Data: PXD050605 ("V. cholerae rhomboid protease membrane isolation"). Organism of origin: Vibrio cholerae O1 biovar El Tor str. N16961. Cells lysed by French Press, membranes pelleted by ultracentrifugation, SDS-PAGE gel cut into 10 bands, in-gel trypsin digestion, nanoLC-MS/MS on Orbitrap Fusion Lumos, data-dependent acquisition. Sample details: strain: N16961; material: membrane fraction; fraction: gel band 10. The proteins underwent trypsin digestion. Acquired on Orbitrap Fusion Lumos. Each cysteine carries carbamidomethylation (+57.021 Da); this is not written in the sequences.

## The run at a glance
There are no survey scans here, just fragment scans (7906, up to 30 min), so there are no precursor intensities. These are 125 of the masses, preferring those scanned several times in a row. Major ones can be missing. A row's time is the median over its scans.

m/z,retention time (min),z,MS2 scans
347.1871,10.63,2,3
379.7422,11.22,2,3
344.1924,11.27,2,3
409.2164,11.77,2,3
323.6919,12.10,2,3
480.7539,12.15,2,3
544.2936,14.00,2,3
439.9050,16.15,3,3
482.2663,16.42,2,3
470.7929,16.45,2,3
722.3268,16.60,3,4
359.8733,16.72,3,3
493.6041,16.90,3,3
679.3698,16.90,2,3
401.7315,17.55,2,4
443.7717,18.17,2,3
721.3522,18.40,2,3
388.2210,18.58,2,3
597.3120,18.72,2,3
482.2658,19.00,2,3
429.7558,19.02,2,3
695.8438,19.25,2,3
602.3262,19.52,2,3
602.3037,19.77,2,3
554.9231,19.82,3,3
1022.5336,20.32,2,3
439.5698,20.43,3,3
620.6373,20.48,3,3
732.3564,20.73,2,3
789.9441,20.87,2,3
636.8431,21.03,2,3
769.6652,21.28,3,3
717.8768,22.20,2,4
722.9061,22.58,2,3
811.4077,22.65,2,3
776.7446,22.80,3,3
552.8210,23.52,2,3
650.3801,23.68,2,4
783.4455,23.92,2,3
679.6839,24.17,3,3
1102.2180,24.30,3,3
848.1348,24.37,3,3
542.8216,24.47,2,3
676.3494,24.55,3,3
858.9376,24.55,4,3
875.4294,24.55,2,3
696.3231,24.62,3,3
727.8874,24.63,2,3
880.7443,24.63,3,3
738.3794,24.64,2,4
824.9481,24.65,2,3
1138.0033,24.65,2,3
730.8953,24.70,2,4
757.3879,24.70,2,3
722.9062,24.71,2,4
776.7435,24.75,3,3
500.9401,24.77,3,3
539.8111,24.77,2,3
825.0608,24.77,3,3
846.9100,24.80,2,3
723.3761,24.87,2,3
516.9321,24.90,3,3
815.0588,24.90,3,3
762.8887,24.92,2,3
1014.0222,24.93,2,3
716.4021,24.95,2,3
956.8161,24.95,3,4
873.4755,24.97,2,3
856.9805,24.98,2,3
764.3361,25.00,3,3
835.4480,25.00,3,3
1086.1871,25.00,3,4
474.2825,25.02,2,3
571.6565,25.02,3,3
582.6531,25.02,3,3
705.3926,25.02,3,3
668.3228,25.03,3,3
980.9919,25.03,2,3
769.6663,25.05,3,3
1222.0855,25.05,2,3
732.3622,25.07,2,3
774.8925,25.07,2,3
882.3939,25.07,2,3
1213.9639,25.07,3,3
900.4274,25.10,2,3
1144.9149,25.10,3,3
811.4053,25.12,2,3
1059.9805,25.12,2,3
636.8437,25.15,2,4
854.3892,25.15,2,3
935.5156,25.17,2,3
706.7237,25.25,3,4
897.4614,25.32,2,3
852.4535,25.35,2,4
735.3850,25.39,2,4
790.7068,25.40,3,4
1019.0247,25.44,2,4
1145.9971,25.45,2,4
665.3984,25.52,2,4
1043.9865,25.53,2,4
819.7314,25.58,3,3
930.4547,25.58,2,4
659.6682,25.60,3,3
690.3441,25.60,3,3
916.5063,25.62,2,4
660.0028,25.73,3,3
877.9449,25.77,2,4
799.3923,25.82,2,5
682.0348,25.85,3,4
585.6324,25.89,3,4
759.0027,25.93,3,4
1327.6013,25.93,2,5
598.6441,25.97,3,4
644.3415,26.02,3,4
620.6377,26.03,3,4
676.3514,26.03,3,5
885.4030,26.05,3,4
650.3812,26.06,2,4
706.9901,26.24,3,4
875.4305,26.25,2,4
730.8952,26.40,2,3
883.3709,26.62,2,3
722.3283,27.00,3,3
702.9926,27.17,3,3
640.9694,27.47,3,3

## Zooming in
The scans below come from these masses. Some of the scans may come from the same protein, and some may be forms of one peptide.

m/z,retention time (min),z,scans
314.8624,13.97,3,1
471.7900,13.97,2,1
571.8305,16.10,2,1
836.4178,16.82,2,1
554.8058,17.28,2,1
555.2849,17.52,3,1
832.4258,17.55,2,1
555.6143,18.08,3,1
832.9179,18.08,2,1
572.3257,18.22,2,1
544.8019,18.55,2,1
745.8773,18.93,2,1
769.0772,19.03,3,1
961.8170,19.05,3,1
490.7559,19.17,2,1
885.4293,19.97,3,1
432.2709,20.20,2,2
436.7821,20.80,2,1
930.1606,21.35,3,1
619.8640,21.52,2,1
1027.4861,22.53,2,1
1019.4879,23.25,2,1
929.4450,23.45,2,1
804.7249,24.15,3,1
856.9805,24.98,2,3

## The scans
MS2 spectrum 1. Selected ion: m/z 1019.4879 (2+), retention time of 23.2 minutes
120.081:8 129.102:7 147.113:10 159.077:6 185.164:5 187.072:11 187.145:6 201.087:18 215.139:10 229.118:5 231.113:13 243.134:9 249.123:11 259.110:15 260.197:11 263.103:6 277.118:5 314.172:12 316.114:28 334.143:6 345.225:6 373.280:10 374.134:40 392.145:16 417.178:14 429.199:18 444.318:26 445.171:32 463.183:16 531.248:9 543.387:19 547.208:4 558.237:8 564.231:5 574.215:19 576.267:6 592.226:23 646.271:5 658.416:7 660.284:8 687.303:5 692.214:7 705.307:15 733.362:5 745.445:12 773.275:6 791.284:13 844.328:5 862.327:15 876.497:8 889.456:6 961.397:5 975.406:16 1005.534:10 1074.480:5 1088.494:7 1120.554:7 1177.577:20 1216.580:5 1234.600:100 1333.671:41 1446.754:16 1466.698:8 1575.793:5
Ions assigned: imm(F) 120.081, y_1-H2O 129.102, y_1 147.113, internal DA-CO 159.077, internal DA 187.072, internal AE 201.087, internal EL-CO 215.139, internal EL 243.134, a_2 249.123, b_2-H2O 259.110, y_2 260.197, internal FD 263.103, b_2 277.118, internal AEL 314.172, internal DAE 316.114, internal FDA 334.143, y_3 373.280, b_3-H2O 374.134, b_3 392.145, internal DAEL 429.199, y_4 444.318, b_4-H2O 445.171, b_4 463.183, y_5 543.387, a_5 564.231, b_5-H2O 574.215, b_5 592.226, y_6 658.416, b_6-H2O 687.303, b_6 705.307, y_7 745.445, y_9 1005.534, y_10 1120.554, y_11 1177.577, y_12-H2O 1216.580, y_12 1234.600, y_13 1333.671, y_14 1446.754, y_15 1575.793
Interpretation: EFDAELVGGDEMSDVALLK
Estimated probability: 99%
Also possible: none found
From: peptidase Do (VC_0566, Q9KUF5)

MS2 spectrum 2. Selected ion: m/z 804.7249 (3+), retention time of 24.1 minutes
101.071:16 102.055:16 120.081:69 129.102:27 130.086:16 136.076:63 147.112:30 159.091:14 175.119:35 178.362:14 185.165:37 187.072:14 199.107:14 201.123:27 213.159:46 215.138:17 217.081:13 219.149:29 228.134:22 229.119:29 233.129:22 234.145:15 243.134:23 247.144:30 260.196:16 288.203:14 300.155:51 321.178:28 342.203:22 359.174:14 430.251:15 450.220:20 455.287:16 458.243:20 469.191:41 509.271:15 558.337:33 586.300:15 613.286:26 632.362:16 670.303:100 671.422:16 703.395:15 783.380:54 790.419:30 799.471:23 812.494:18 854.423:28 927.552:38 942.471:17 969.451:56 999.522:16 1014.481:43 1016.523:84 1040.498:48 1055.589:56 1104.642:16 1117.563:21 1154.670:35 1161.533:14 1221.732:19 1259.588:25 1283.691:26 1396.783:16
Ions assigned: imm(Q) 101.071, imm(E) 102.055, y_1-H2O 129.102, y_1-NH3 130.086, imm(Y) 136.076, y_1 147.112, y_2 234.145, internal GEI 300.155, y_3 321.178, b_4 359.174, a_5 430.251, y_4 450.220, b_5 458.243, b_6 586.300, y_5 613.286, y_6 670.303, y_7 783.380, y_8 854.423, b_10 942.471, y_9 969.451, y_10 1040.498, b_13 1259.588
Interpretation: GMLGVQGGEITSELADALGYESSK
Estimated probability: 99%
Also possible: none found
From: peptidase Do (VC_0566, Q9KUF5)
Apparently also in the isolation window: LVLEVQQQLGGGVIR/2 at m/z 804.97, with y_1 175.119, b_2 213.159, y_2 288.203, b_4 455.287, y_6 558.337, y_7 671.422, y_10 1055.589, y_11 1154.670, y_13 1396.783

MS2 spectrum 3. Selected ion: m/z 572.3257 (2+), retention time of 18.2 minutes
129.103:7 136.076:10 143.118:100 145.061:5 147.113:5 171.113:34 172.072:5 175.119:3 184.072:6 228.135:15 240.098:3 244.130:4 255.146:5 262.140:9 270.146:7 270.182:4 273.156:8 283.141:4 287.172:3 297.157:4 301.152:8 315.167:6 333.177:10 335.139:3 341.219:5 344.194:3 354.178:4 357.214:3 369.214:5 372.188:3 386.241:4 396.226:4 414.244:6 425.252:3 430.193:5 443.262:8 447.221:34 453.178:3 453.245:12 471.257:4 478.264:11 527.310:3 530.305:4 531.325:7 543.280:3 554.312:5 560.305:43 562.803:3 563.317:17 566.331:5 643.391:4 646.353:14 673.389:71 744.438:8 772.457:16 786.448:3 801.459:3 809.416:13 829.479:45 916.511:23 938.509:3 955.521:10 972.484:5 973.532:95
Ions assigned: y_1-H2O 129.103, a_2 143.118, internal GS 145.061, y_1 147.113, b_2 171.113, b_3 228.135, y_2-H2O 244.130, y_2 262.140, internal GVI 270.182, a_4 287.172, b_4-H2O 297.157, internal GSGV 301.152, b_4 315.167, y_3 333.177, internal IIN 341.219, a_5 344.194, b_5-H2O 354.178, internal SGVI 357.214, b_5 372.188, y_4-NH3 430.193, a_6 443.262, y_4 447.221, b_6-H2O 453.245, b_6 471.257, y_10-H2O(2+) 478.264, y_5-NH3 543.280, y_5 560.305, parent-H2O(2+) 563.317, b_7-H2O 566.331, y_6 673.389, y_7 772.457, y_8 829.479, y_9 916.511, y_10-H2O 955.521, y_10 973.532
Interpretation: GLGSGVIINADK
Estimated probability: 90%
Also possible: none found
From: peptidase Do (VC_0566, Q9KUF5)
Apparently also in the isolation window: GNYYDSVGLR/2 at m/z 572.28, with b_2 172.072, y_1 175.119, b_3 335.139, y_5 531.325, y_6 646.353, y_7 809.416, y_8 972.484

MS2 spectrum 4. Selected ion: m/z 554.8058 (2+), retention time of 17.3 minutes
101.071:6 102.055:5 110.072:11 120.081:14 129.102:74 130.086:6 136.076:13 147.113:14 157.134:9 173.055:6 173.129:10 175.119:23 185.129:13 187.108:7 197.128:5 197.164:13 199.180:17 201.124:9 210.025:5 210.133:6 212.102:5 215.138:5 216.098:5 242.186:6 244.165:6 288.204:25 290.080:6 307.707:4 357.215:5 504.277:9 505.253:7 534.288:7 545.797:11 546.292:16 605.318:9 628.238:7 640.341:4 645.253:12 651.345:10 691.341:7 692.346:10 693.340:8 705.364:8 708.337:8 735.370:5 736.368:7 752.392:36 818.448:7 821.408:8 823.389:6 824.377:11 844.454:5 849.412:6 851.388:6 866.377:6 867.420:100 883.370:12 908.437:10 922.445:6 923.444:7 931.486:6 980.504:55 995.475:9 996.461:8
Ions assigned: imm(E) 102.055, imm(F) 120.081, y_1 175.119, b_2 242.186, y_2 288.204, b_3 357.215, y_4 504.277, parent-H2O(2+) 545.797, parent-NH3(2+) 546.292, y_5 651.345, y_6-NH3 735.370, y_6 752.392, b_7 821.408, y_7-H2O 849.412, y_7 867.420, y_8 980.504
Interpretation: KIDTFSELR
Estimated probability: 99%
Also possible: none found
From: peptidase Do (VC_0566, Q9KUF5)

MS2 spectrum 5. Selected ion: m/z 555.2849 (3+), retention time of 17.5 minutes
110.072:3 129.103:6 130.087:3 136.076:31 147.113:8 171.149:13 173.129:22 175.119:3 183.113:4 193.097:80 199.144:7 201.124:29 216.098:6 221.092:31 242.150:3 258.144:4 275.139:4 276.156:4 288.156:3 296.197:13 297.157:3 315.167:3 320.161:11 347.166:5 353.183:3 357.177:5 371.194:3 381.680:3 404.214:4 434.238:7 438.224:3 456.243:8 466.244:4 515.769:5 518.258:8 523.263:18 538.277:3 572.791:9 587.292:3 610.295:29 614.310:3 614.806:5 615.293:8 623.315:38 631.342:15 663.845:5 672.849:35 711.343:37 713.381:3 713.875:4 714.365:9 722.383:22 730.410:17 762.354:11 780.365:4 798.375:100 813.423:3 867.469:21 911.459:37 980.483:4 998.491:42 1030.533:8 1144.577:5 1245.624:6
Ions assigned: imm(H) 110.072, y_1-H2O 129.103, y_1-NH3 130.087, imm(Y) 136.076, y_1 147.113, internal VV-CO 171.149, internal VT-CO 173.129, internal VT-H2O 183.113, a_2 193.097, internal VV 199.144, internal VT 201.124, internal TN 216.098, b_2 221.092, y_2-H2O 258.144, y_2 276.156, internal VTN-H2O 297.157, internal VTN 315.167, b_3 320.161, y_4 404.214, y_8(2+) 434.238, y_9(2+) 515.769, y_5 518.258, y_10(2+) 572.791, y_6-NH3 614.310, y_11-NH3(2+) 614.806, y_11(2+) 623.315, y_6 631.342, y_12-H2O(2+) 663.845, y_12(2+) 672.849, y_7-NH3 713.381, y_13-NH3(2+) 713.875, y_13(2+) 722.383, y_7 730.410, b_7-NH3 780.365, y_8 867.469, y_9 1030.533, y_10 1144.577, y_11 1245.624
Interpretation: GYVVTNYHVINGAEK
Estimated probability: 99%
Also possible: none found
From: peptidase Do (VC_0566, Q9KUF5)

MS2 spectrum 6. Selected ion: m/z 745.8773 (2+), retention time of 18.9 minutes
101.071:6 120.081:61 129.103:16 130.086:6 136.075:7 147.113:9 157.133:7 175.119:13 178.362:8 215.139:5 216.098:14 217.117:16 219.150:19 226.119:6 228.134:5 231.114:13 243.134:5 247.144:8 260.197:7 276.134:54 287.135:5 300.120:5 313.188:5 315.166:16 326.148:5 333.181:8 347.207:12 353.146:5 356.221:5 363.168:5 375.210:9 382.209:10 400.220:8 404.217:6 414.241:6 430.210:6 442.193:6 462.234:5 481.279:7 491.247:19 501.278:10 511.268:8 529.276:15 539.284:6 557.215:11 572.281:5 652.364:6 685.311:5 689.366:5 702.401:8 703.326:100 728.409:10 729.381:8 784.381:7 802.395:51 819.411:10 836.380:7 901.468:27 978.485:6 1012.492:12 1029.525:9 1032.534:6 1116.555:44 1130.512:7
Ions assigned: a_2 101.071, imm(F) 120.081, y_1-H2O 129.103, y_1-NH3 130.086, y_1 147.113, internal SQ 216.098, internal FV-CO 219.150, internal QV 228.134, internal FV 247.144, b_3 276.134, internal PDS 300.120, y_3-H2O 315.166, y_3 333.181, a_4 347.207, b_4 375.210, y_4 404.217, internal PDSAA 442.193, b_5 462.234, y_5 491.247, b_6-H2O 572.281, y_7-H2O 685.311, b_7 689.366, y_7 703.326, y_8-H2O 784.381, y_8 802.395, y_9 901.468, y_10-NH3 1012.492, y_10 1029.525, y_11 1116.555
Interpretation: GAFVSQVVPDSAADK
Estimated probability: 99%
Also possible: none found
From: peptidase Do (VC_0566, Q9KUF5)

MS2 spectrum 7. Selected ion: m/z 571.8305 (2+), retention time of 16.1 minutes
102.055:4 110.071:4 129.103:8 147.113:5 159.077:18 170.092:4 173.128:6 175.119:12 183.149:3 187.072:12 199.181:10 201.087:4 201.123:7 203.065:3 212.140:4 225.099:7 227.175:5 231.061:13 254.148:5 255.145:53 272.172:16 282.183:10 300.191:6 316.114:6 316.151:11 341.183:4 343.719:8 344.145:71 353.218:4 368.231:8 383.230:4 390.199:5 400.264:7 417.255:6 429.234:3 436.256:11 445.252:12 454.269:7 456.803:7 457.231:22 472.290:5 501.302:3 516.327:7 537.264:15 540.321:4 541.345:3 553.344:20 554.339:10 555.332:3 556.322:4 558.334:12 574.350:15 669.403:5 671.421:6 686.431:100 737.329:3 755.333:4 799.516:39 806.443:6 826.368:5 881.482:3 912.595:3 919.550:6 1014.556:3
Ions assigned: y_1-H2O 129.103, y_1 147.113, internal II-CO 199.181, a_2 203.065, internal II 227.175, b_2 231.061, a_3 316.151, y_6(2+) 343.719, b_3 344.145, y_7(2+) 400.264, y_3 417.255, a_4 429.234, y_8(2+) 456.803, b_4 457.231, y_4 516.327, y_5-NH3 556.322, y_6-NH3 669.403, y_6 686.431, y_7 799.516, y_8 912.595
Interpretation: DDIIIGVNRK
Estimated probability: 99%
Also possible: none found
From: peptidase Do (VC_0566, Q9KUF5)

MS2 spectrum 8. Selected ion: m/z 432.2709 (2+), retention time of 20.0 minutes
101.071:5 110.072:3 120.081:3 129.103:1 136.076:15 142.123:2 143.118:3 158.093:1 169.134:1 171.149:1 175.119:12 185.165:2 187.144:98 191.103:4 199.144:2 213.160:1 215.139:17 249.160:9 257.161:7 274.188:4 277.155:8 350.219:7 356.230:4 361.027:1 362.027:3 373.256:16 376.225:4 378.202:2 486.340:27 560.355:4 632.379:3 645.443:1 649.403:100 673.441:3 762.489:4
Ions assigned: imm(Y) 136.076, y_1-NH3 158.093, internal VV-CO 171.149, y_1 175.119, internal LV-CO 185.165, a_2 187.144, internal VV 199.144, internal LV 213.160, b_2 215.139, internal LY-CO 249.160, y_2-NH3 257.161, y_2 274.188, internal LY 277.155, y_3-NH3 356.230, y_3 373.256, internal YLV 376.225, b_3 378.202, y_4 486.340, y_5-NH3 632.379, y_5 649.403, y_6 762.489
Interpretation: TLYLVVR
Estimated probability: 99%
Also possible: none found
From: peptidase Do (VC_0566, Q9KUF5)

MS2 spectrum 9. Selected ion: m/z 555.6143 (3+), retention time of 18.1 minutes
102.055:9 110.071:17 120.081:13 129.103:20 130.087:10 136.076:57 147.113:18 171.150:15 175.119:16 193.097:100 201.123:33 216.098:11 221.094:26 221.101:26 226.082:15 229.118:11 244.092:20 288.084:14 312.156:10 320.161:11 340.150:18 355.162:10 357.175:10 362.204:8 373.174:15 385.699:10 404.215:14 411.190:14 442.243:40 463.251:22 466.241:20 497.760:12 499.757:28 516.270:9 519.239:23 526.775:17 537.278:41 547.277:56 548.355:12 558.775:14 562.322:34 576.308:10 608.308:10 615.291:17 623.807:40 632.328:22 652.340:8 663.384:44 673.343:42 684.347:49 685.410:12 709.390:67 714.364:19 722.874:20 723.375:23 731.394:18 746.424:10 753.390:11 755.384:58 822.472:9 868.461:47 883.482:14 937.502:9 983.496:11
Compared with scan 5, the neutral mass is about 0.99 Da heavier. Recurring here: that scan's b_2, b_3, y_1 and y_4. Shifted by that mass, divided by the ion's charge: that scan's y_5 to 519.239, y_6 to 632.328, y_7 to 731.394, y_8 to 868.461, y_9(2+) to 516.270.
Ions assigned: imm(E) 102.055, imm(H) 110.071, y_1-H2O 129.103, y_1-NH3 130.087, imm(Y) 136.076, y_1 147.113, a_2 193.097, b_2 221.094, internal N(deam)GA 244.092, b_3 320.161, internal IN(deam)GA 357.175, y_4 404.215, y_9(2+) 516.270, y_5 519.239, y_6-NH3 615.291, y_11(2+) 623.807, y_6 632.328, y_12(2+) 673.343, y_7-NH3 714.364, y_13(2+) 722.874, y_13(2+)+i 723.375, y_7 731.394, y_8 868.461
Interpretation: GYVVTNYHVIN(deam)GAEK
Estimated probability: 99%
Also possible: none found
From: peptidase Do (VC_0566, Q9KUF5)

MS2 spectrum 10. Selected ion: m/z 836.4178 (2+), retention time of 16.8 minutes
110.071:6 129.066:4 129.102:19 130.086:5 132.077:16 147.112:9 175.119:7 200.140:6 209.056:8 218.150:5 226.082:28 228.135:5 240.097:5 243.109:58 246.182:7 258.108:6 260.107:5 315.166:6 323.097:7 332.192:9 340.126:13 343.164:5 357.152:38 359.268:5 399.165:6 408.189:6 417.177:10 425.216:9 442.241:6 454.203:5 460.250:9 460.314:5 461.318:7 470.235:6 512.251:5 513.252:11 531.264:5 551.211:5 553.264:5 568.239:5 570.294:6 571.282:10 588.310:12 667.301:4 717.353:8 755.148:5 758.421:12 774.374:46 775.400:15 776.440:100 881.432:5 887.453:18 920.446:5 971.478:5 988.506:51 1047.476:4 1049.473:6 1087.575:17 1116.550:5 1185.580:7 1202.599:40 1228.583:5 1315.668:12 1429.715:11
Ions assigned: y_1-H2O 129.102, y_1-NH3 130.086, y_1 147.112, y_2-H2O 200.140, y_2 218.150, b_2-NH3 226.082, internal NI 228.135, internal EQ-H2O 240.097, b_2 243.109, internal EQ 258.108, y_3-NH3 315.166, y_3 332.192, b_3-NH3 340.126, internal NID 343.164, b_3 357.152, y_4-H2O 442.241, y_4 460.250, b_4 470.235, b_5-NH3 568.239, y_5-NH3 571.282, y_5 588.310, b_6-NH3 667.301, y_6 717.353, y_7 774.374, b_8-NH3 881.432, y_8 887.453, y_9-NH3 971.478, y_9 988.506, y_10 1087.575, y_11-NH3 1185.580, y_11 1202.599, y_13 1429.715
Interpretation: NQNIDVTLGEQQNAK
Estimated probability: 99%
Also possible: none found
From: peptidase Do (VC_0566, Q9KUF5)

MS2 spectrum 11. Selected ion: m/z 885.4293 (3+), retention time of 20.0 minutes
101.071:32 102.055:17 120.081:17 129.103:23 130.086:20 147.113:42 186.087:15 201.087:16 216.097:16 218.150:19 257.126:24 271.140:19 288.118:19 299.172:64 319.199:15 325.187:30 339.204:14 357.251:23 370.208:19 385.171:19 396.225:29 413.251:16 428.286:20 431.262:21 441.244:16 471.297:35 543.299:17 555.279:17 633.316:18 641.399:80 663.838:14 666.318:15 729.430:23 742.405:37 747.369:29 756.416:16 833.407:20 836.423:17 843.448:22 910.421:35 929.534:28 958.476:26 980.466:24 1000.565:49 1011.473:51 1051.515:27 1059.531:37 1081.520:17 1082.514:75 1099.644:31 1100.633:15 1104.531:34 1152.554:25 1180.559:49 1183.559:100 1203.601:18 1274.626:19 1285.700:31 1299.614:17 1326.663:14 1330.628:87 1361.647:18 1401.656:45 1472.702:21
Ions assigned: imm(Q) 101.071, imm(E) 102.055, y_1-H2O 129.103, y_1-NH3 130.086, y_1 147.113, b_2 201.087, internal SGA 216.097, b_3 288.118, internal PIQ 339.204, y_7-NH3(2+) 370.208, internal PIQG 396.225, y_4-H2O 413.251, y_4 431.262, y_6 641.399, b_6 666.318, y_7 756.416, b_8 836.423, y_8 843.448, y_9 958.476, b_10 980.466, b_11 1051.515, y_10 1059.531, b_12 1180.559, y_12 1274.626, y_13 1361.647
Interpretation: AESLHQGLSGAELSNTTDSDPIQGVK
Estimated probability: 90%
Also possible: none found
From: peptidase Do (VC_0566, Q9KUF5)
Apparently also in the isolation window: LGQAAFTATYNNAETAK/2 at m/z 885.93, with y_2 218.150, b_3 299.172, y_3 319.199, b_5 441.244, y_6 633.316, y_8 910.421, y_9 1011.473, y_10 1082.514, y_11 1183.559, y_12 1330.628, y_13 1401.656, y_14 1472.702

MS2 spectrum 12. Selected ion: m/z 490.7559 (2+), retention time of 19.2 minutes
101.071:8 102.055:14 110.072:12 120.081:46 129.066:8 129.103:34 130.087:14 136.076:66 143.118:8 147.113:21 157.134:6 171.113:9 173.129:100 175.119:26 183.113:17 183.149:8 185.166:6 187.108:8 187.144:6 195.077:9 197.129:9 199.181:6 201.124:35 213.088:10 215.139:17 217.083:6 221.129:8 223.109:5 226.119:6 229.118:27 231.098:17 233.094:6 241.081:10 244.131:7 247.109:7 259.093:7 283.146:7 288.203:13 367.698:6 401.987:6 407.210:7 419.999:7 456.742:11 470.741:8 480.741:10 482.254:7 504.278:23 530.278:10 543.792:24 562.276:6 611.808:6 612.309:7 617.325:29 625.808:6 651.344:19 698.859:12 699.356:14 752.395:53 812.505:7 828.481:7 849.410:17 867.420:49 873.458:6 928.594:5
Against scan 4, the neutral mass is about 128.10 Da lighter. Recurring here: scan 4's y_1, y_2, y_4, y_5, y_6 and y_7. Shifted by that mass: that scan's b_3 to 229.118 (b_2 here).
Ions assigned: imm(E) 102.055, imm(F) 120.081, y_1 175.119, a_2 201.124, b_2 229.118, y_4-NH3(2+) 244.131, y_2 288.203, y_6-H2O(2+) 367.698, y_4 504.278, y_5 651.344, y_6 752.395, y_7-H2O 849.410, y_7 867.420
Interpretation: IDTFSELR
Estimated probability: 99%
Also possible: none found
From: peptidase Do (VC_0566, Q9KUF5)

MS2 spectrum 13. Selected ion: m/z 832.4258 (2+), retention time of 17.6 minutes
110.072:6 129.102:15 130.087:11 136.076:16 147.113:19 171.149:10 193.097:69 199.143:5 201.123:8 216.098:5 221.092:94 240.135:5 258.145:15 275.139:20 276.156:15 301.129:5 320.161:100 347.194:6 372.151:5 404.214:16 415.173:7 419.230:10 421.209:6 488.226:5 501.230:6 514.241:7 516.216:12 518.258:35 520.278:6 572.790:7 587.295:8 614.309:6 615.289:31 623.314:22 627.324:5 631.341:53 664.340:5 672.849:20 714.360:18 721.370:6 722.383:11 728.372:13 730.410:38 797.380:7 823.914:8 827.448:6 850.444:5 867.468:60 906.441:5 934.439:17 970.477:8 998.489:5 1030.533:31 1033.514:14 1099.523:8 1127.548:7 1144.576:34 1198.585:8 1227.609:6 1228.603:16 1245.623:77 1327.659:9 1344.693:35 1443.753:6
The same neutral mass as scan 5, at another charge and at about the same time. Recurring here: scan 5's y_8, y_9, y_10, y_10(2+), y_11, y_11(2+), y_12(2+) and y_13(2+).
Ions assigned: imm(H) 110.072, y_1-H2O 129.102, y_1-NH3 130.087, imm(Y) 136.076, y_1 147.113, internal VV-CO 171.149, a_2 193.097, internal VV 199.143, internal VT 201.123, internal TN 216.098, b_2 221.092, y_2-H2O 258.145, y_2 276.156, internal YH 301.129, b_3 320.161, y_3 347.194, internal NGAE 372.151, y_4 404.214, internal NYH 415.173, b_4 419.230, y_5-NH3 501.230, internal NYHV 514.241, y_5 518.258, b_5 520.278, y_10(2+) 572.790, y_6-NH3 614.309, y_11(2+) 623.314, y_6 631.341, y_12-NH3(2+) 664.340, y_12(2+) 672.849, y_13(2+) 722.383, y_7 730.410, b_7 797.380, parent-NH3(2+) 823.914, y_8-NH3 850.444, y_8 867.468, a_8 906.441, b_8 934.439, y_9 1030.533, b_9 1033.514, y_10-NH3 1127.548, y_10 1144.576, y_11-H2O 1227.609, y_11-NH3 1228.603, y_11 1245.623, y_12-NH3 1327.659, y_12 1344.693, y_13 1443.753
Interpretation: GYVVTNYHVINGAEK
Estimated probability: 99%
Also possible: none found
From: peptidase Do (VC_0566, Q9KUF5)

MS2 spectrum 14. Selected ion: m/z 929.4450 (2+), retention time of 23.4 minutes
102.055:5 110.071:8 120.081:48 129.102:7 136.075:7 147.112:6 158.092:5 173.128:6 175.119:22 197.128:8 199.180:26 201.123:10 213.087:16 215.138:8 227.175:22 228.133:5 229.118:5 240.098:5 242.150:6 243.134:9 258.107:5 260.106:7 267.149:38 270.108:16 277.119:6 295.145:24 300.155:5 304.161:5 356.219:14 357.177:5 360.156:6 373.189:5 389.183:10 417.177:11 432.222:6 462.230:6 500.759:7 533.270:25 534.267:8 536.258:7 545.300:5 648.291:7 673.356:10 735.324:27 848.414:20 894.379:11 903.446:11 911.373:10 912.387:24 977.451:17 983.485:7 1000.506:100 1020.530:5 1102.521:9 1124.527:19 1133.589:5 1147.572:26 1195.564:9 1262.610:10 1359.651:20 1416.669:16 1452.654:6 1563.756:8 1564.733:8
Ions assigned: imm(E) 102.055, imm(F) 120.081, y_1-NH3 158.092, y_1 175.119, internal PD 213.087, internal EQ-H2O 240.098, internal QL 242.150, internal EQ 258.107, a_2 267.149, internal GPD 270.108, b_2 295.145, y_2 304.161, internal PDF 360.156, internal FGPD 417.177, y_3 432.222, y_8(2+) 500.759, y_4 545.300, y_5 673.356, y_7 903.446, y_8-NH3 983.485, y_8 1000.506, y_9 1147.572, y_10 1262.610, y_11 1359.651, y_12 1416.669, y_13 1563.756
Interpretation: FFFGPDFPTEQLQER
Estimated probability: 99%
Also possible: none found
From: peptidase Do (VC_0566, Q9KUF5)

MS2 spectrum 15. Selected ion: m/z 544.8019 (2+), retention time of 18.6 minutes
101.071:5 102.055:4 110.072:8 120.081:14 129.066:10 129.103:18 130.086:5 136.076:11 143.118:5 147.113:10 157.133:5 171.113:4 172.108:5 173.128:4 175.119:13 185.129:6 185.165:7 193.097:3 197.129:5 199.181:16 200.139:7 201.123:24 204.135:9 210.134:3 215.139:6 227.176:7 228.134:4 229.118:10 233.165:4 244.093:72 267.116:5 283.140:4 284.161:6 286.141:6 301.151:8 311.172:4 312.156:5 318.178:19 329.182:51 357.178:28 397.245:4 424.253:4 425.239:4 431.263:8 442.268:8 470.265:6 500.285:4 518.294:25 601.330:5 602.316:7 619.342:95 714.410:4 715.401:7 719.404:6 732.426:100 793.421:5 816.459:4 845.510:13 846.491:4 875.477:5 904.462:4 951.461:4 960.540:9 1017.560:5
Ions assigned: a_2 101.071, b_2 129.066, y_1-H2O 129.103, y_1-NH3 130.086, y_1 147.113, internal SL-CO 173.128, internal IT-H2O 197.129, internal II-CO 199.181, internal LN-CO 200.139, internal SL 201.123, y_2 204.135, internal IT 215.139, internal II 227.176, internal LN 228.134, internal DI 229.118, b_3 244.093, internal GDI 286.141, y_3-NH3 301.151, y_3 318.178, a_4 329.182, b_4 357.178, y_4 431.263, a_5 442.268, b_5 470.265, y_5-H2O 500.285, y_5 518.294, y_6-H2O 601.330, y_6-NH3 602.316, y_6 619.342, y_7-H2O 714.410, y_7-NH3 715.401, y_7 732.426, y_8 845.510, y_9 960.540, y_10 1017.560
Interpretation: AGDIITSLNGK
Estimated probability: 99%
Also possible: none found
From: peptidase Do (VC_0566, Q9KUF5)

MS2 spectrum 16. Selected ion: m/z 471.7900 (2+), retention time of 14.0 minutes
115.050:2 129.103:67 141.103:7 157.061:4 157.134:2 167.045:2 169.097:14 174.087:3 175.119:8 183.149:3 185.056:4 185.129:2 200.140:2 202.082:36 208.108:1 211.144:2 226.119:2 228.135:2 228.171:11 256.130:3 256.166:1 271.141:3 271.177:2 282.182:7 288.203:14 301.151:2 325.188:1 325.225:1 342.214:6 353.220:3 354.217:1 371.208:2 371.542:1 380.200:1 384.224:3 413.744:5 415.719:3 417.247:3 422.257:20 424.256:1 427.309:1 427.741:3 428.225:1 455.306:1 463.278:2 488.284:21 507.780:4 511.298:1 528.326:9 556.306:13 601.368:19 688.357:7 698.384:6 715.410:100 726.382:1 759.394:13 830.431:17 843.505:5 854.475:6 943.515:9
Ions assigned: internal IA-CO 157.134, y_1 175.119, internal IA 185.129, internal NI-CO 200.140, b_2-NH3 211.144, internal NI 228.135, b_2 228.171, y_2-NH3 271.177, y_2 288.203, b_3-NH3 325.188, b_3 342.214, y_7-NH3(2+) 413.744, y_3 417.247, y_7(2+) 422.257, parent-NH3(2+) 463.278, y_4 488.284, y_5 601.368, y_6-NH3 698.384, y_6 715.410, y_7 843.505
Interpretation: VKNIAELR
Estimated probability: 99%
Also possible: none found
From: peptidase Do (VC_0566, Q9KUF5)

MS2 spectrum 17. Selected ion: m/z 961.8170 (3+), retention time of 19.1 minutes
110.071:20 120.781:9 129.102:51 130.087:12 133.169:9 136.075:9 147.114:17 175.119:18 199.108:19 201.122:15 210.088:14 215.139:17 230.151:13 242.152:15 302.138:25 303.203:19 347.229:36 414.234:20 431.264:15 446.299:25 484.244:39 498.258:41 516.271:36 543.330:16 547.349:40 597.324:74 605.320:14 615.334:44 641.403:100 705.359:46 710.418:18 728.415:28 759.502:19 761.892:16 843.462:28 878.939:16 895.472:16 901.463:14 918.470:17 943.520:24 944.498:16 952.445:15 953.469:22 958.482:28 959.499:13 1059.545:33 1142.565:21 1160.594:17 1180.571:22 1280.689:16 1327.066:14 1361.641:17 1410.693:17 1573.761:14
Relative to scan 11, this peptide measures about 229.16 Da heavier. Recurring here: scan 11's y_1, y_4, y_6, y_8, y_9, y_10 and y_13. Moved by the same mass: scan 11's b_6 to 895.472 (b_8 here), b_11 to 1280.689 (b_13 here).
Ions assigned: imm(H) 110.071, y_1-H2O 129.102, y_1-NH3 130.087, y_1 147.114, b_2 230.151, y_3 303.203, y_4-NH3 414.234, y_4 431.264, b_12(2+) 605.320, y_6 641.403, b_14(2+) 705.359, b_15(2+) 761.892, y_8 843.462, b_8 895.472, y_9 958.482, y_10 1059.545, y_11-H2O 1142.565, y_11 1160.594, b_13 1280.689, y_13 1361.641
Interpretation: TKAESLHQGLSGAELSNTTDSDPIQGVK
Estimated probability: 90%
Also possible: none found
From: peptidase Do (VC_0566, Q9KUF5)

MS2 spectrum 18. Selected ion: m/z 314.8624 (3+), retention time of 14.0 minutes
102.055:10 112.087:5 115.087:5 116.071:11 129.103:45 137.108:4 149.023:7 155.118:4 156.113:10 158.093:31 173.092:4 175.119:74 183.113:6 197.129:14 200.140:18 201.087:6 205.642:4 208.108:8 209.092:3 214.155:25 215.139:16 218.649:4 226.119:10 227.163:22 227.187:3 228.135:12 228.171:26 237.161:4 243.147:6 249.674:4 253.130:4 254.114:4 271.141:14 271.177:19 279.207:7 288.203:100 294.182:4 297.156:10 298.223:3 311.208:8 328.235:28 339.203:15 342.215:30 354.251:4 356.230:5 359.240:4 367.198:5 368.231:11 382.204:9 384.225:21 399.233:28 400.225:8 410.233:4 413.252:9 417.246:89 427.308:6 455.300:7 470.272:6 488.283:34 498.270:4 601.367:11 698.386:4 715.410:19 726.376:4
The same neutral mass as scan 16, in a different charge state and at about the same time. The peaks in common include scan 16's b_2, b_3, y_1, y_2, y_3, y_4, y_5 and y_6.
Ions assigned: imm(E) 102.055, imm(R-NH3) 112.087, y_1-NH3 158.093, internal AE-CO 173.092, y_1 175.119, internal NI-CO 200.140, internal AE 201.087, internal NI 228.135, b_2 228.171, internal KN 243.147, y_2-NH3 271.177, y_2 288.203, b_3 342.215, internal KNI 356.230, y_3-H2O 399.233, y_7-H2O(2+) 413.252, y_3 417.246, b_4 455.300, y_4-H2O 470.272, y_4 488.283, y_5 601.367, y_6-NH3 698.386, y_6 715.410
Interpretation: VKNIAELR
Estimated probability: 99%
Also possible: none found
From: peptidase Do (VC_0566, Q9KUF5)

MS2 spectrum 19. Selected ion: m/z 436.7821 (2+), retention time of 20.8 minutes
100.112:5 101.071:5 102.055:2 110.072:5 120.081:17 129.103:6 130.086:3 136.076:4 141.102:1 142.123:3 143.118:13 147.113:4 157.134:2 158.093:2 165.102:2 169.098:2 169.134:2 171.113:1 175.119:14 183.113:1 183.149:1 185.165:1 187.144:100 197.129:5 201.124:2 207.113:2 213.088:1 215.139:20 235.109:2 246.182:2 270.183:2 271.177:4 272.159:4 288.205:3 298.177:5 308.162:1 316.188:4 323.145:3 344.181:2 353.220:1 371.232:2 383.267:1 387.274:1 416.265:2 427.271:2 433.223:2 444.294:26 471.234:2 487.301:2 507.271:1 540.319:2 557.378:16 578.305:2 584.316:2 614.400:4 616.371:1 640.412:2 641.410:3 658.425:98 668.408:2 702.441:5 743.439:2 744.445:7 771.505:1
Ions assigned: internal LG-CO 143.118, y_1-NH3 158.093, internal LG 171.113, y_1 175.119, a_2 187.144, b_2-H2O 197.129, b_2 215.139, internal LGV 270.183, y_2-NH3 271.177, internal TLG 272.159, y_2 288.205, b_3-H2O 298.177, b_3 316.188, internal TLGV 371.232, internal LGVL 383.267, y_3 387.274, y_4-NH3 427.271, y_4 444.294, y_5 557.378, y_6-H2O 640.412, y_6 658.425, y_7 771.505
Interpretation: TITLGVLR
Estimated probability: 99%
Also possible: none found
From: peptidase Do (VC_0566, Q9KUF5)

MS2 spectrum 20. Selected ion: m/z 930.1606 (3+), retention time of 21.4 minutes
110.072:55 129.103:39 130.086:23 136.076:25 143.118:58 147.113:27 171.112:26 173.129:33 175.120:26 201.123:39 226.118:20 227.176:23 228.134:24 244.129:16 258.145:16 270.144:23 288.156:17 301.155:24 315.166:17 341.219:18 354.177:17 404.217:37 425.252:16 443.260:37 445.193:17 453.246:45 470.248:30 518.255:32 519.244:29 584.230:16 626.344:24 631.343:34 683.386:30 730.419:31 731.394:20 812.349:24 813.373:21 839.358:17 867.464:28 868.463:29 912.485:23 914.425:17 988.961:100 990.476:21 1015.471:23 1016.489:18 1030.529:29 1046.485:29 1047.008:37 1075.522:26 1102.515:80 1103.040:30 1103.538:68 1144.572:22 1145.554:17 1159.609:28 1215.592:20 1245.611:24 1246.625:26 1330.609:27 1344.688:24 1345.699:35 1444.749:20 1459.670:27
Relative to scan 13, the neutral mass is about 1124.62 Da heavier. Recurring here: scan 13's y_5, y_6, y_7, y_8, y_9, y_10, y_11 and y_12. Moved by the same mass: that scan's b_2 to 1345.699 (b_14 here).
Ions assigned: imm(H) 110.072, y_1-H2O 129.103, y_1-NH3 130.086, imm(Y) 136.076, a_2 143.118, y_1 147.113, b_2 171.112, internal SGV-H2O 226.118, b_3 228.134, internal SGV 244.129, y_2-H2O 258.145, b_4 315.166, internal IIN 341.219, b_5-H2O 354.177, y_4 404.217, b_6-H2O 453.246, y_5 518.255, y_6 631.343, y_7 730.419, y_8 867.464, y_8+i 868.463, y_9 1030.529, y_10 1144.572, y_21(2+) 1159.609, y_11 1245.611, y_11+i 1246.625, y_12 1344.688, b_14 1345.699
Interpretation: GLGSGVIINADKGYVVTNYHVINGAEK
Estimated probability: 99%
Also possible: none found
From: peptidase Do (VC_0566, Q9KUF5)

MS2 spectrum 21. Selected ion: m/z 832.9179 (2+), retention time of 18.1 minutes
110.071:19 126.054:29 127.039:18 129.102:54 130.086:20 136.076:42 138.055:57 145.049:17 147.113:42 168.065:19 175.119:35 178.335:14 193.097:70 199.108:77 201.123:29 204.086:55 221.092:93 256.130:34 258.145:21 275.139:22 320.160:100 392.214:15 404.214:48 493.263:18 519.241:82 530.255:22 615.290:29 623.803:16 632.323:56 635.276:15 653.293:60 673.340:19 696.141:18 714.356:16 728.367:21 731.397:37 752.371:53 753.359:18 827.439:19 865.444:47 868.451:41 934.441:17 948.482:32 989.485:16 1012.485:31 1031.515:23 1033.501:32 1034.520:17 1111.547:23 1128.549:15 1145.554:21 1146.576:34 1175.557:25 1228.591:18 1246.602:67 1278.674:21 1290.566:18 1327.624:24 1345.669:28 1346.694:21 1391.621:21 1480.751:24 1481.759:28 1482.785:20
The same neutral mass as scan 9, at another charge and at about the same time. The peaks in common include that scan's y_1, y_4, y_5, y_6, y_7, y_8, y_11(2+) and y_12(2+).
Ions assigned: imm(H) 110.071, y_1-H2O 129.102, y_1-NH3 130.086, imm(Y) 136.076, y_1 147.113, a_2 193.097, internal VT 201.123, b_2 221.092, y_2-H2O 258.145, b_3 320.160, y_4 404.214, y_5 519.241, y_6-NH3 615.290, y_11(2+) 623.803, y_6 632.323, y_12(2+) 673.340, y_7-NH3 714.356, y_7 731.397, y_8 868.451, b_8 934.441, y_9 1031.515, b_9 1033.501, y_10 1145.554, b_10 1146.576, y_11-H2O 1228.591, y_11 1246.602, y_12 1345.669
Interpretation: GYVVTNYHVIN(deam)GAEK
Estimated probability: 99%
Also possible: none found
From: peptidase Do (VC_0566, Q9KUF5)

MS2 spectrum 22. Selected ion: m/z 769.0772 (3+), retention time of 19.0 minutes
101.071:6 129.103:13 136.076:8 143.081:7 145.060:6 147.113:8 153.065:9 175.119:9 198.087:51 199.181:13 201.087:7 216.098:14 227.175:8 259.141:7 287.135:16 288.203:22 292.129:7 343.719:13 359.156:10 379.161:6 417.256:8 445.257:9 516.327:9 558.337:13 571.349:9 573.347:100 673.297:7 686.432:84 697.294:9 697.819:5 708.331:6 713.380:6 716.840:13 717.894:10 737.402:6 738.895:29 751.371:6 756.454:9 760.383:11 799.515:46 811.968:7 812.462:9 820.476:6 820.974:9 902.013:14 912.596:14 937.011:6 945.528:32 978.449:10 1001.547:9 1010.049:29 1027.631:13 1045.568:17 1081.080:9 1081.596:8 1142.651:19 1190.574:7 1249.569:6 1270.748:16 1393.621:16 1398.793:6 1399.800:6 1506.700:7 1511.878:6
Compared with scan 7, this peptide measures about 1162.56 Da heavier. Recurring here: that scan's y_1, y_3, y_4, y_6, y_6(2+), y_7 and y_8. Moved by the same mass: scan 7's b_2 to 1393.621 (b_13 here), b_3 to 1506.700 (b_14 here).
Ions assigned: imm(Q) 101.071, y_1-H2O 129.103, imm(Y) 136.076, internal AA 143.081, b_2 145.060, y_1 147.113, b_3-H2O 198.087, internal II-CO 199.181, internal AE 201.087, b_3 216.098, internal II 227.175, a_4 259.141, b_4 287.135, internal YQ 292.129, y_6(2+) 343.719, internal KDD 359.156, internal SYQ 379.161, y_3 417.256, y_4 516.327, y_5 573.347, y_6 686.432, y_13(2+) 756.454, y_7 799.515, y_14-NH3(2+) 811.968, y_14-NH3(2+)+i 812.462, y_14(2+) 820.476, y_14(2+)+i 820.974, y_15(2+) 902.013, y_8 912.596, y_16-NH3(2+) 937.011, y_16(2+) 945.528, y_17(2+) 1010.049, y_9 1027.631, y_18(2+) 1045.568, y_19(2+) 1081.080, y_10 1142.651, y_11 1270.748, b_13 1393.621, y_12 1398.793, y_12+i 1399.800, b_14 1506.700, y_13 1511.878
Interpretation: GSAAESYQLQKDDIIIGVNRK
Estimated probability: 99%
Also possible: none found
From: peptidase Do (VC_0566, Q9KUF5)

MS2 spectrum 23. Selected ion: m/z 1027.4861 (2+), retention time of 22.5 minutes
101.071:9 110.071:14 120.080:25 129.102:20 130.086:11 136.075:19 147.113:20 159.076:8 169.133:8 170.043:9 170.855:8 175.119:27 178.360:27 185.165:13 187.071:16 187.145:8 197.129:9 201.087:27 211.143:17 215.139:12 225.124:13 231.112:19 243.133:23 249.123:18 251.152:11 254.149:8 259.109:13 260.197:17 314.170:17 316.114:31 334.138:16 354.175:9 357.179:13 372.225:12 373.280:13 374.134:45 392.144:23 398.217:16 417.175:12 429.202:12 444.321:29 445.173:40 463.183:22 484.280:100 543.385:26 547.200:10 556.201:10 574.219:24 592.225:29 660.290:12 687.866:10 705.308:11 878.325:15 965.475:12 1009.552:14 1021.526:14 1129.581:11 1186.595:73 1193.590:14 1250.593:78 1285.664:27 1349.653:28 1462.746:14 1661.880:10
Relative to scan 1, this peptide measures about 16.00 Da heavier. Shared peaks include scan 1's b_4, b_5, b_6, y_1, y_2, y_3, y_4 and y_5. Shifted by that mass: scan 1's y_9 to 1021.526, y_12 to 1250.593, y_13 to 1349.653, y_14 to 1462.746.
Ions assigned: imm(F) 120.080, y_1-H2O 129.102, y_1-NH3 130.086, y_1 147.113, a_2 249.123, b_2-H2O 259.109, y_2 260.197, internal AEL 314.170, internal DAE 316.114, internal FDA 334.138, y_3 373.280, b_3-H2O 374.134, b_3 392.144, y_4 444.321, b_4-H2O 445.173, b_4 463.183, y_5 543.385, b_5-H2O 574.219, b_5 592.225, b_6 705.308, y_9 1021.526, y_11-CH4SO 1129.581, y_12-CH4SO 1186.595, y_12 1250.593, y_13-CH4SO 1285.664, y_13 1349.653, y_14 1462.746
Interpretation: EFDAELVGGDEM(ox)SDVALLK
Estimated probability: 99%
Also possible: none found
From: peptidase Do (VC_0566, Q9KUF5)

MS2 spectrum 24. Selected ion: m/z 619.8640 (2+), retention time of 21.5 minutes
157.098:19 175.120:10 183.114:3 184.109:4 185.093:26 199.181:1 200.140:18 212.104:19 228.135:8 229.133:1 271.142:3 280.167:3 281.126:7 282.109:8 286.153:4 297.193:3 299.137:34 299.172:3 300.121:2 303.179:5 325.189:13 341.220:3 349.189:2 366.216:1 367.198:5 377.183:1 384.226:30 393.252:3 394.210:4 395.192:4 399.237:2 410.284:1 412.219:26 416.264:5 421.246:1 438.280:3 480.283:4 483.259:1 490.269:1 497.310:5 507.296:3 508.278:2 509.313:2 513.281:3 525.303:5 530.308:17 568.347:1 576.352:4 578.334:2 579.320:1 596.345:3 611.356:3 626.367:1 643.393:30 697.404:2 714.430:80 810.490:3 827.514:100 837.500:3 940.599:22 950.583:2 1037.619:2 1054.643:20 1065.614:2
Ions assigned: a_2 157.098, y_1 175.120, internal PN-CO 184.109, b_2 185.093, internal NI-CO 200.140, internal PN 212.104, internal NI 228.135, a_3 271.142, b_3-H2O 281.126, b_3-NH3 282.109, y_2-NH3 286.153, b_3 299.137, internal ALN 299.172, y_2 303.179, internal PNI 325.189, internal NIL 341.220, a_4 384.226, b_4-H2O 394.210, b_4-NH3 395.192, y_3-NH3 399.237, b_4 412.219, y_3 416.264, a_5 497.310, b_5-H2O 507.296, b_5-NH3 508.278, internal PNILA 509.313, y_4-NH3 513.281, b_5 525.303, y_4 530.308, a_6 568.347, y_10(2+) 576.352, b_6-H2O 578.334, b_6-NH3 579.320, b_6 596.345, parent-NH3(2+) 611.356, y_5-NH3 626.367, y_5 643.393, y_6-NH3 697.404, y_6 714.430, y_7-NH3 810.490, y_7 827.514, y_8 940.599, y_9-NH3 1037.619, y_9 1054.643
Interpretation: SPNILALNIQR
Estimated probability: 99%
Also possible: none found
From: peptidase Do (VC_0566, Q9KUF5)

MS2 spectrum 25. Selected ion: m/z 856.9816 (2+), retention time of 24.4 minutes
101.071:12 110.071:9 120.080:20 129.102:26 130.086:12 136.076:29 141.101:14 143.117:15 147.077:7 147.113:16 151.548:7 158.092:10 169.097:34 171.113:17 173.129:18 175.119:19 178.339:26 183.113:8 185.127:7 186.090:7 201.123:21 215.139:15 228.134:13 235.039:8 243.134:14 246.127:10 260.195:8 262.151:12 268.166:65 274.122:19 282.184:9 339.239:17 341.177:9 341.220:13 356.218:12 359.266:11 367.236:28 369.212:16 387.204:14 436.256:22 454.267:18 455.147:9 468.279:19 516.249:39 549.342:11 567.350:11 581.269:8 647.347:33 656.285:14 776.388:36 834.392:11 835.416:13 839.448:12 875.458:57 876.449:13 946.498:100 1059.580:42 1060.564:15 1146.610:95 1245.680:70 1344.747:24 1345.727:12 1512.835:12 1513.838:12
Ions assigned: imm(Q) 101.071, internal PA-CO 141.101, internal AV-CO 143.117, y_1-NH3 158.092, internal PA 169.097, internal AV 171.113, a_2 173.129, y_1 175.119, b_2-H2O 183.113, internal IA 185.127, b_2 201.123, internal QV 228.134, y_2 262.151, internal PAV 268.166, a_4 341.220, internal PAVV 367.236, b_4 369.212, internal PAVVS 454.267, b_5 468.279, b_6-H2O 549.342, b_6 567.350, y_6 647.347, y_7 776.388, y_8 875.458, y_9 946.498, y_10 1059.580, y_11 1146.610, y_12 1245.680, y_13 1344.747, y_15 1512.835, y_15+i 1513.838
Interpretation: VTPAVVSIAVEGTQVSR
Estimated probability: 99%
Also possible: none found
From: peptidase Do (VC_0566, Q9KUF5)

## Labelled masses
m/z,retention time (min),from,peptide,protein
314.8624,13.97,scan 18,VKNIAELR,peptidase Do (Q9KUF5)
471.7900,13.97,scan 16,VKNIAELR,peptidase Do (Q9KUF5)
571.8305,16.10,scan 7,DDIIIGVNRK,peptidase Do (Q9KUF5)
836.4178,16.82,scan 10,NQNIDVTLGEQQNAK,peptidase Do (Q9KUF5)
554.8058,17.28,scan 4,KIDTFSELR,peptidase Do (Q9KUF5)
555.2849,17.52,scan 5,GYVVTNYHVINGAEK,peptidase Do (Q9KUF5)
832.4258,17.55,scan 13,GYVVTNYHVINGAEK,peptidase Do (Q9KUF5)
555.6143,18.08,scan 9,GYVVTNYHVIN(deam)GAEK,peptidase Do (Q9KUF5)
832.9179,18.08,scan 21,GYVVTNYHVIN(deam)GAEK,peptidase Do (Q9KUF5)
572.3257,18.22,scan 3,GLGSGVIINADK,peptidase Do (Q9KUF5)
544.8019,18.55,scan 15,AGDIITSLNGK,peptidase Do (Q9KUF5)
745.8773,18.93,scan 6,GAFVSQVVPDSAADK,peptidase Do (Q9KUF5)
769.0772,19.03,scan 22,GSAAESYQLQKDDIIIGVNRK,peptidase Do (Q9KUF5)
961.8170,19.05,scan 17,TKAESLHQGLSGAELSNTTDSDPIQGVK,peptidase Do (Q9KUF5)
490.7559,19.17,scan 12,IDTFSELR,peptidase Do (Q9KUF5)
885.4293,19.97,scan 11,AESLHQGLSGAELSNTTDSDPIQGVK,peptidase Do (Q9KUF5)
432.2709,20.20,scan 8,TLYLVVR,peptidase Do (Q9KUF5)
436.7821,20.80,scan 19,TITLGVLR,peptidase Do (Q9KUF5)
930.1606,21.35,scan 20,GLGSGVIINADKGYVVTNYHVINGAEK,peptidase Do (Q9KUF5)
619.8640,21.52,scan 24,SPNILALNIQR,peptidase Do (Q9KUF5)
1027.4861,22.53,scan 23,EFDAELVGGDEM(ox)SDVALLK,peptidase Do (Q9KUF5)
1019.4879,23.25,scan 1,EFDAELVGGDEMSDVALLK,peptidase Do (Q9KUF5)
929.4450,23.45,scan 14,FFFGPDFPTEQLQER,peptidase Do (Q9KUF5)
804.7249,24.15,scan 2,GMLGVQGGEITSELADALGYESSK,peptidase Do (Q9KUF5)
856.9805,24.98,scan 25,VTPAVVSIAVEGTQVSR,peptidase Do (Q9KUF5)

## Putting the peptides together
- Scans 1, 2, 3, 4, 5, 6, 7, 8, 9, 10, 11, 12, 13, 14, 15, 16, 17, 18, 19, 20, 21, 22, 23, 24 and 25: 20 peptides of peptidase Do (VC_0566, Q9KUF5). These scans cover residues 48-64, 73-87, 91-117, 127-145, 268-306, 311-330, 341-348, 352-394, 401-421, 423-430, 436-446 and 450-456 of its 456 residues.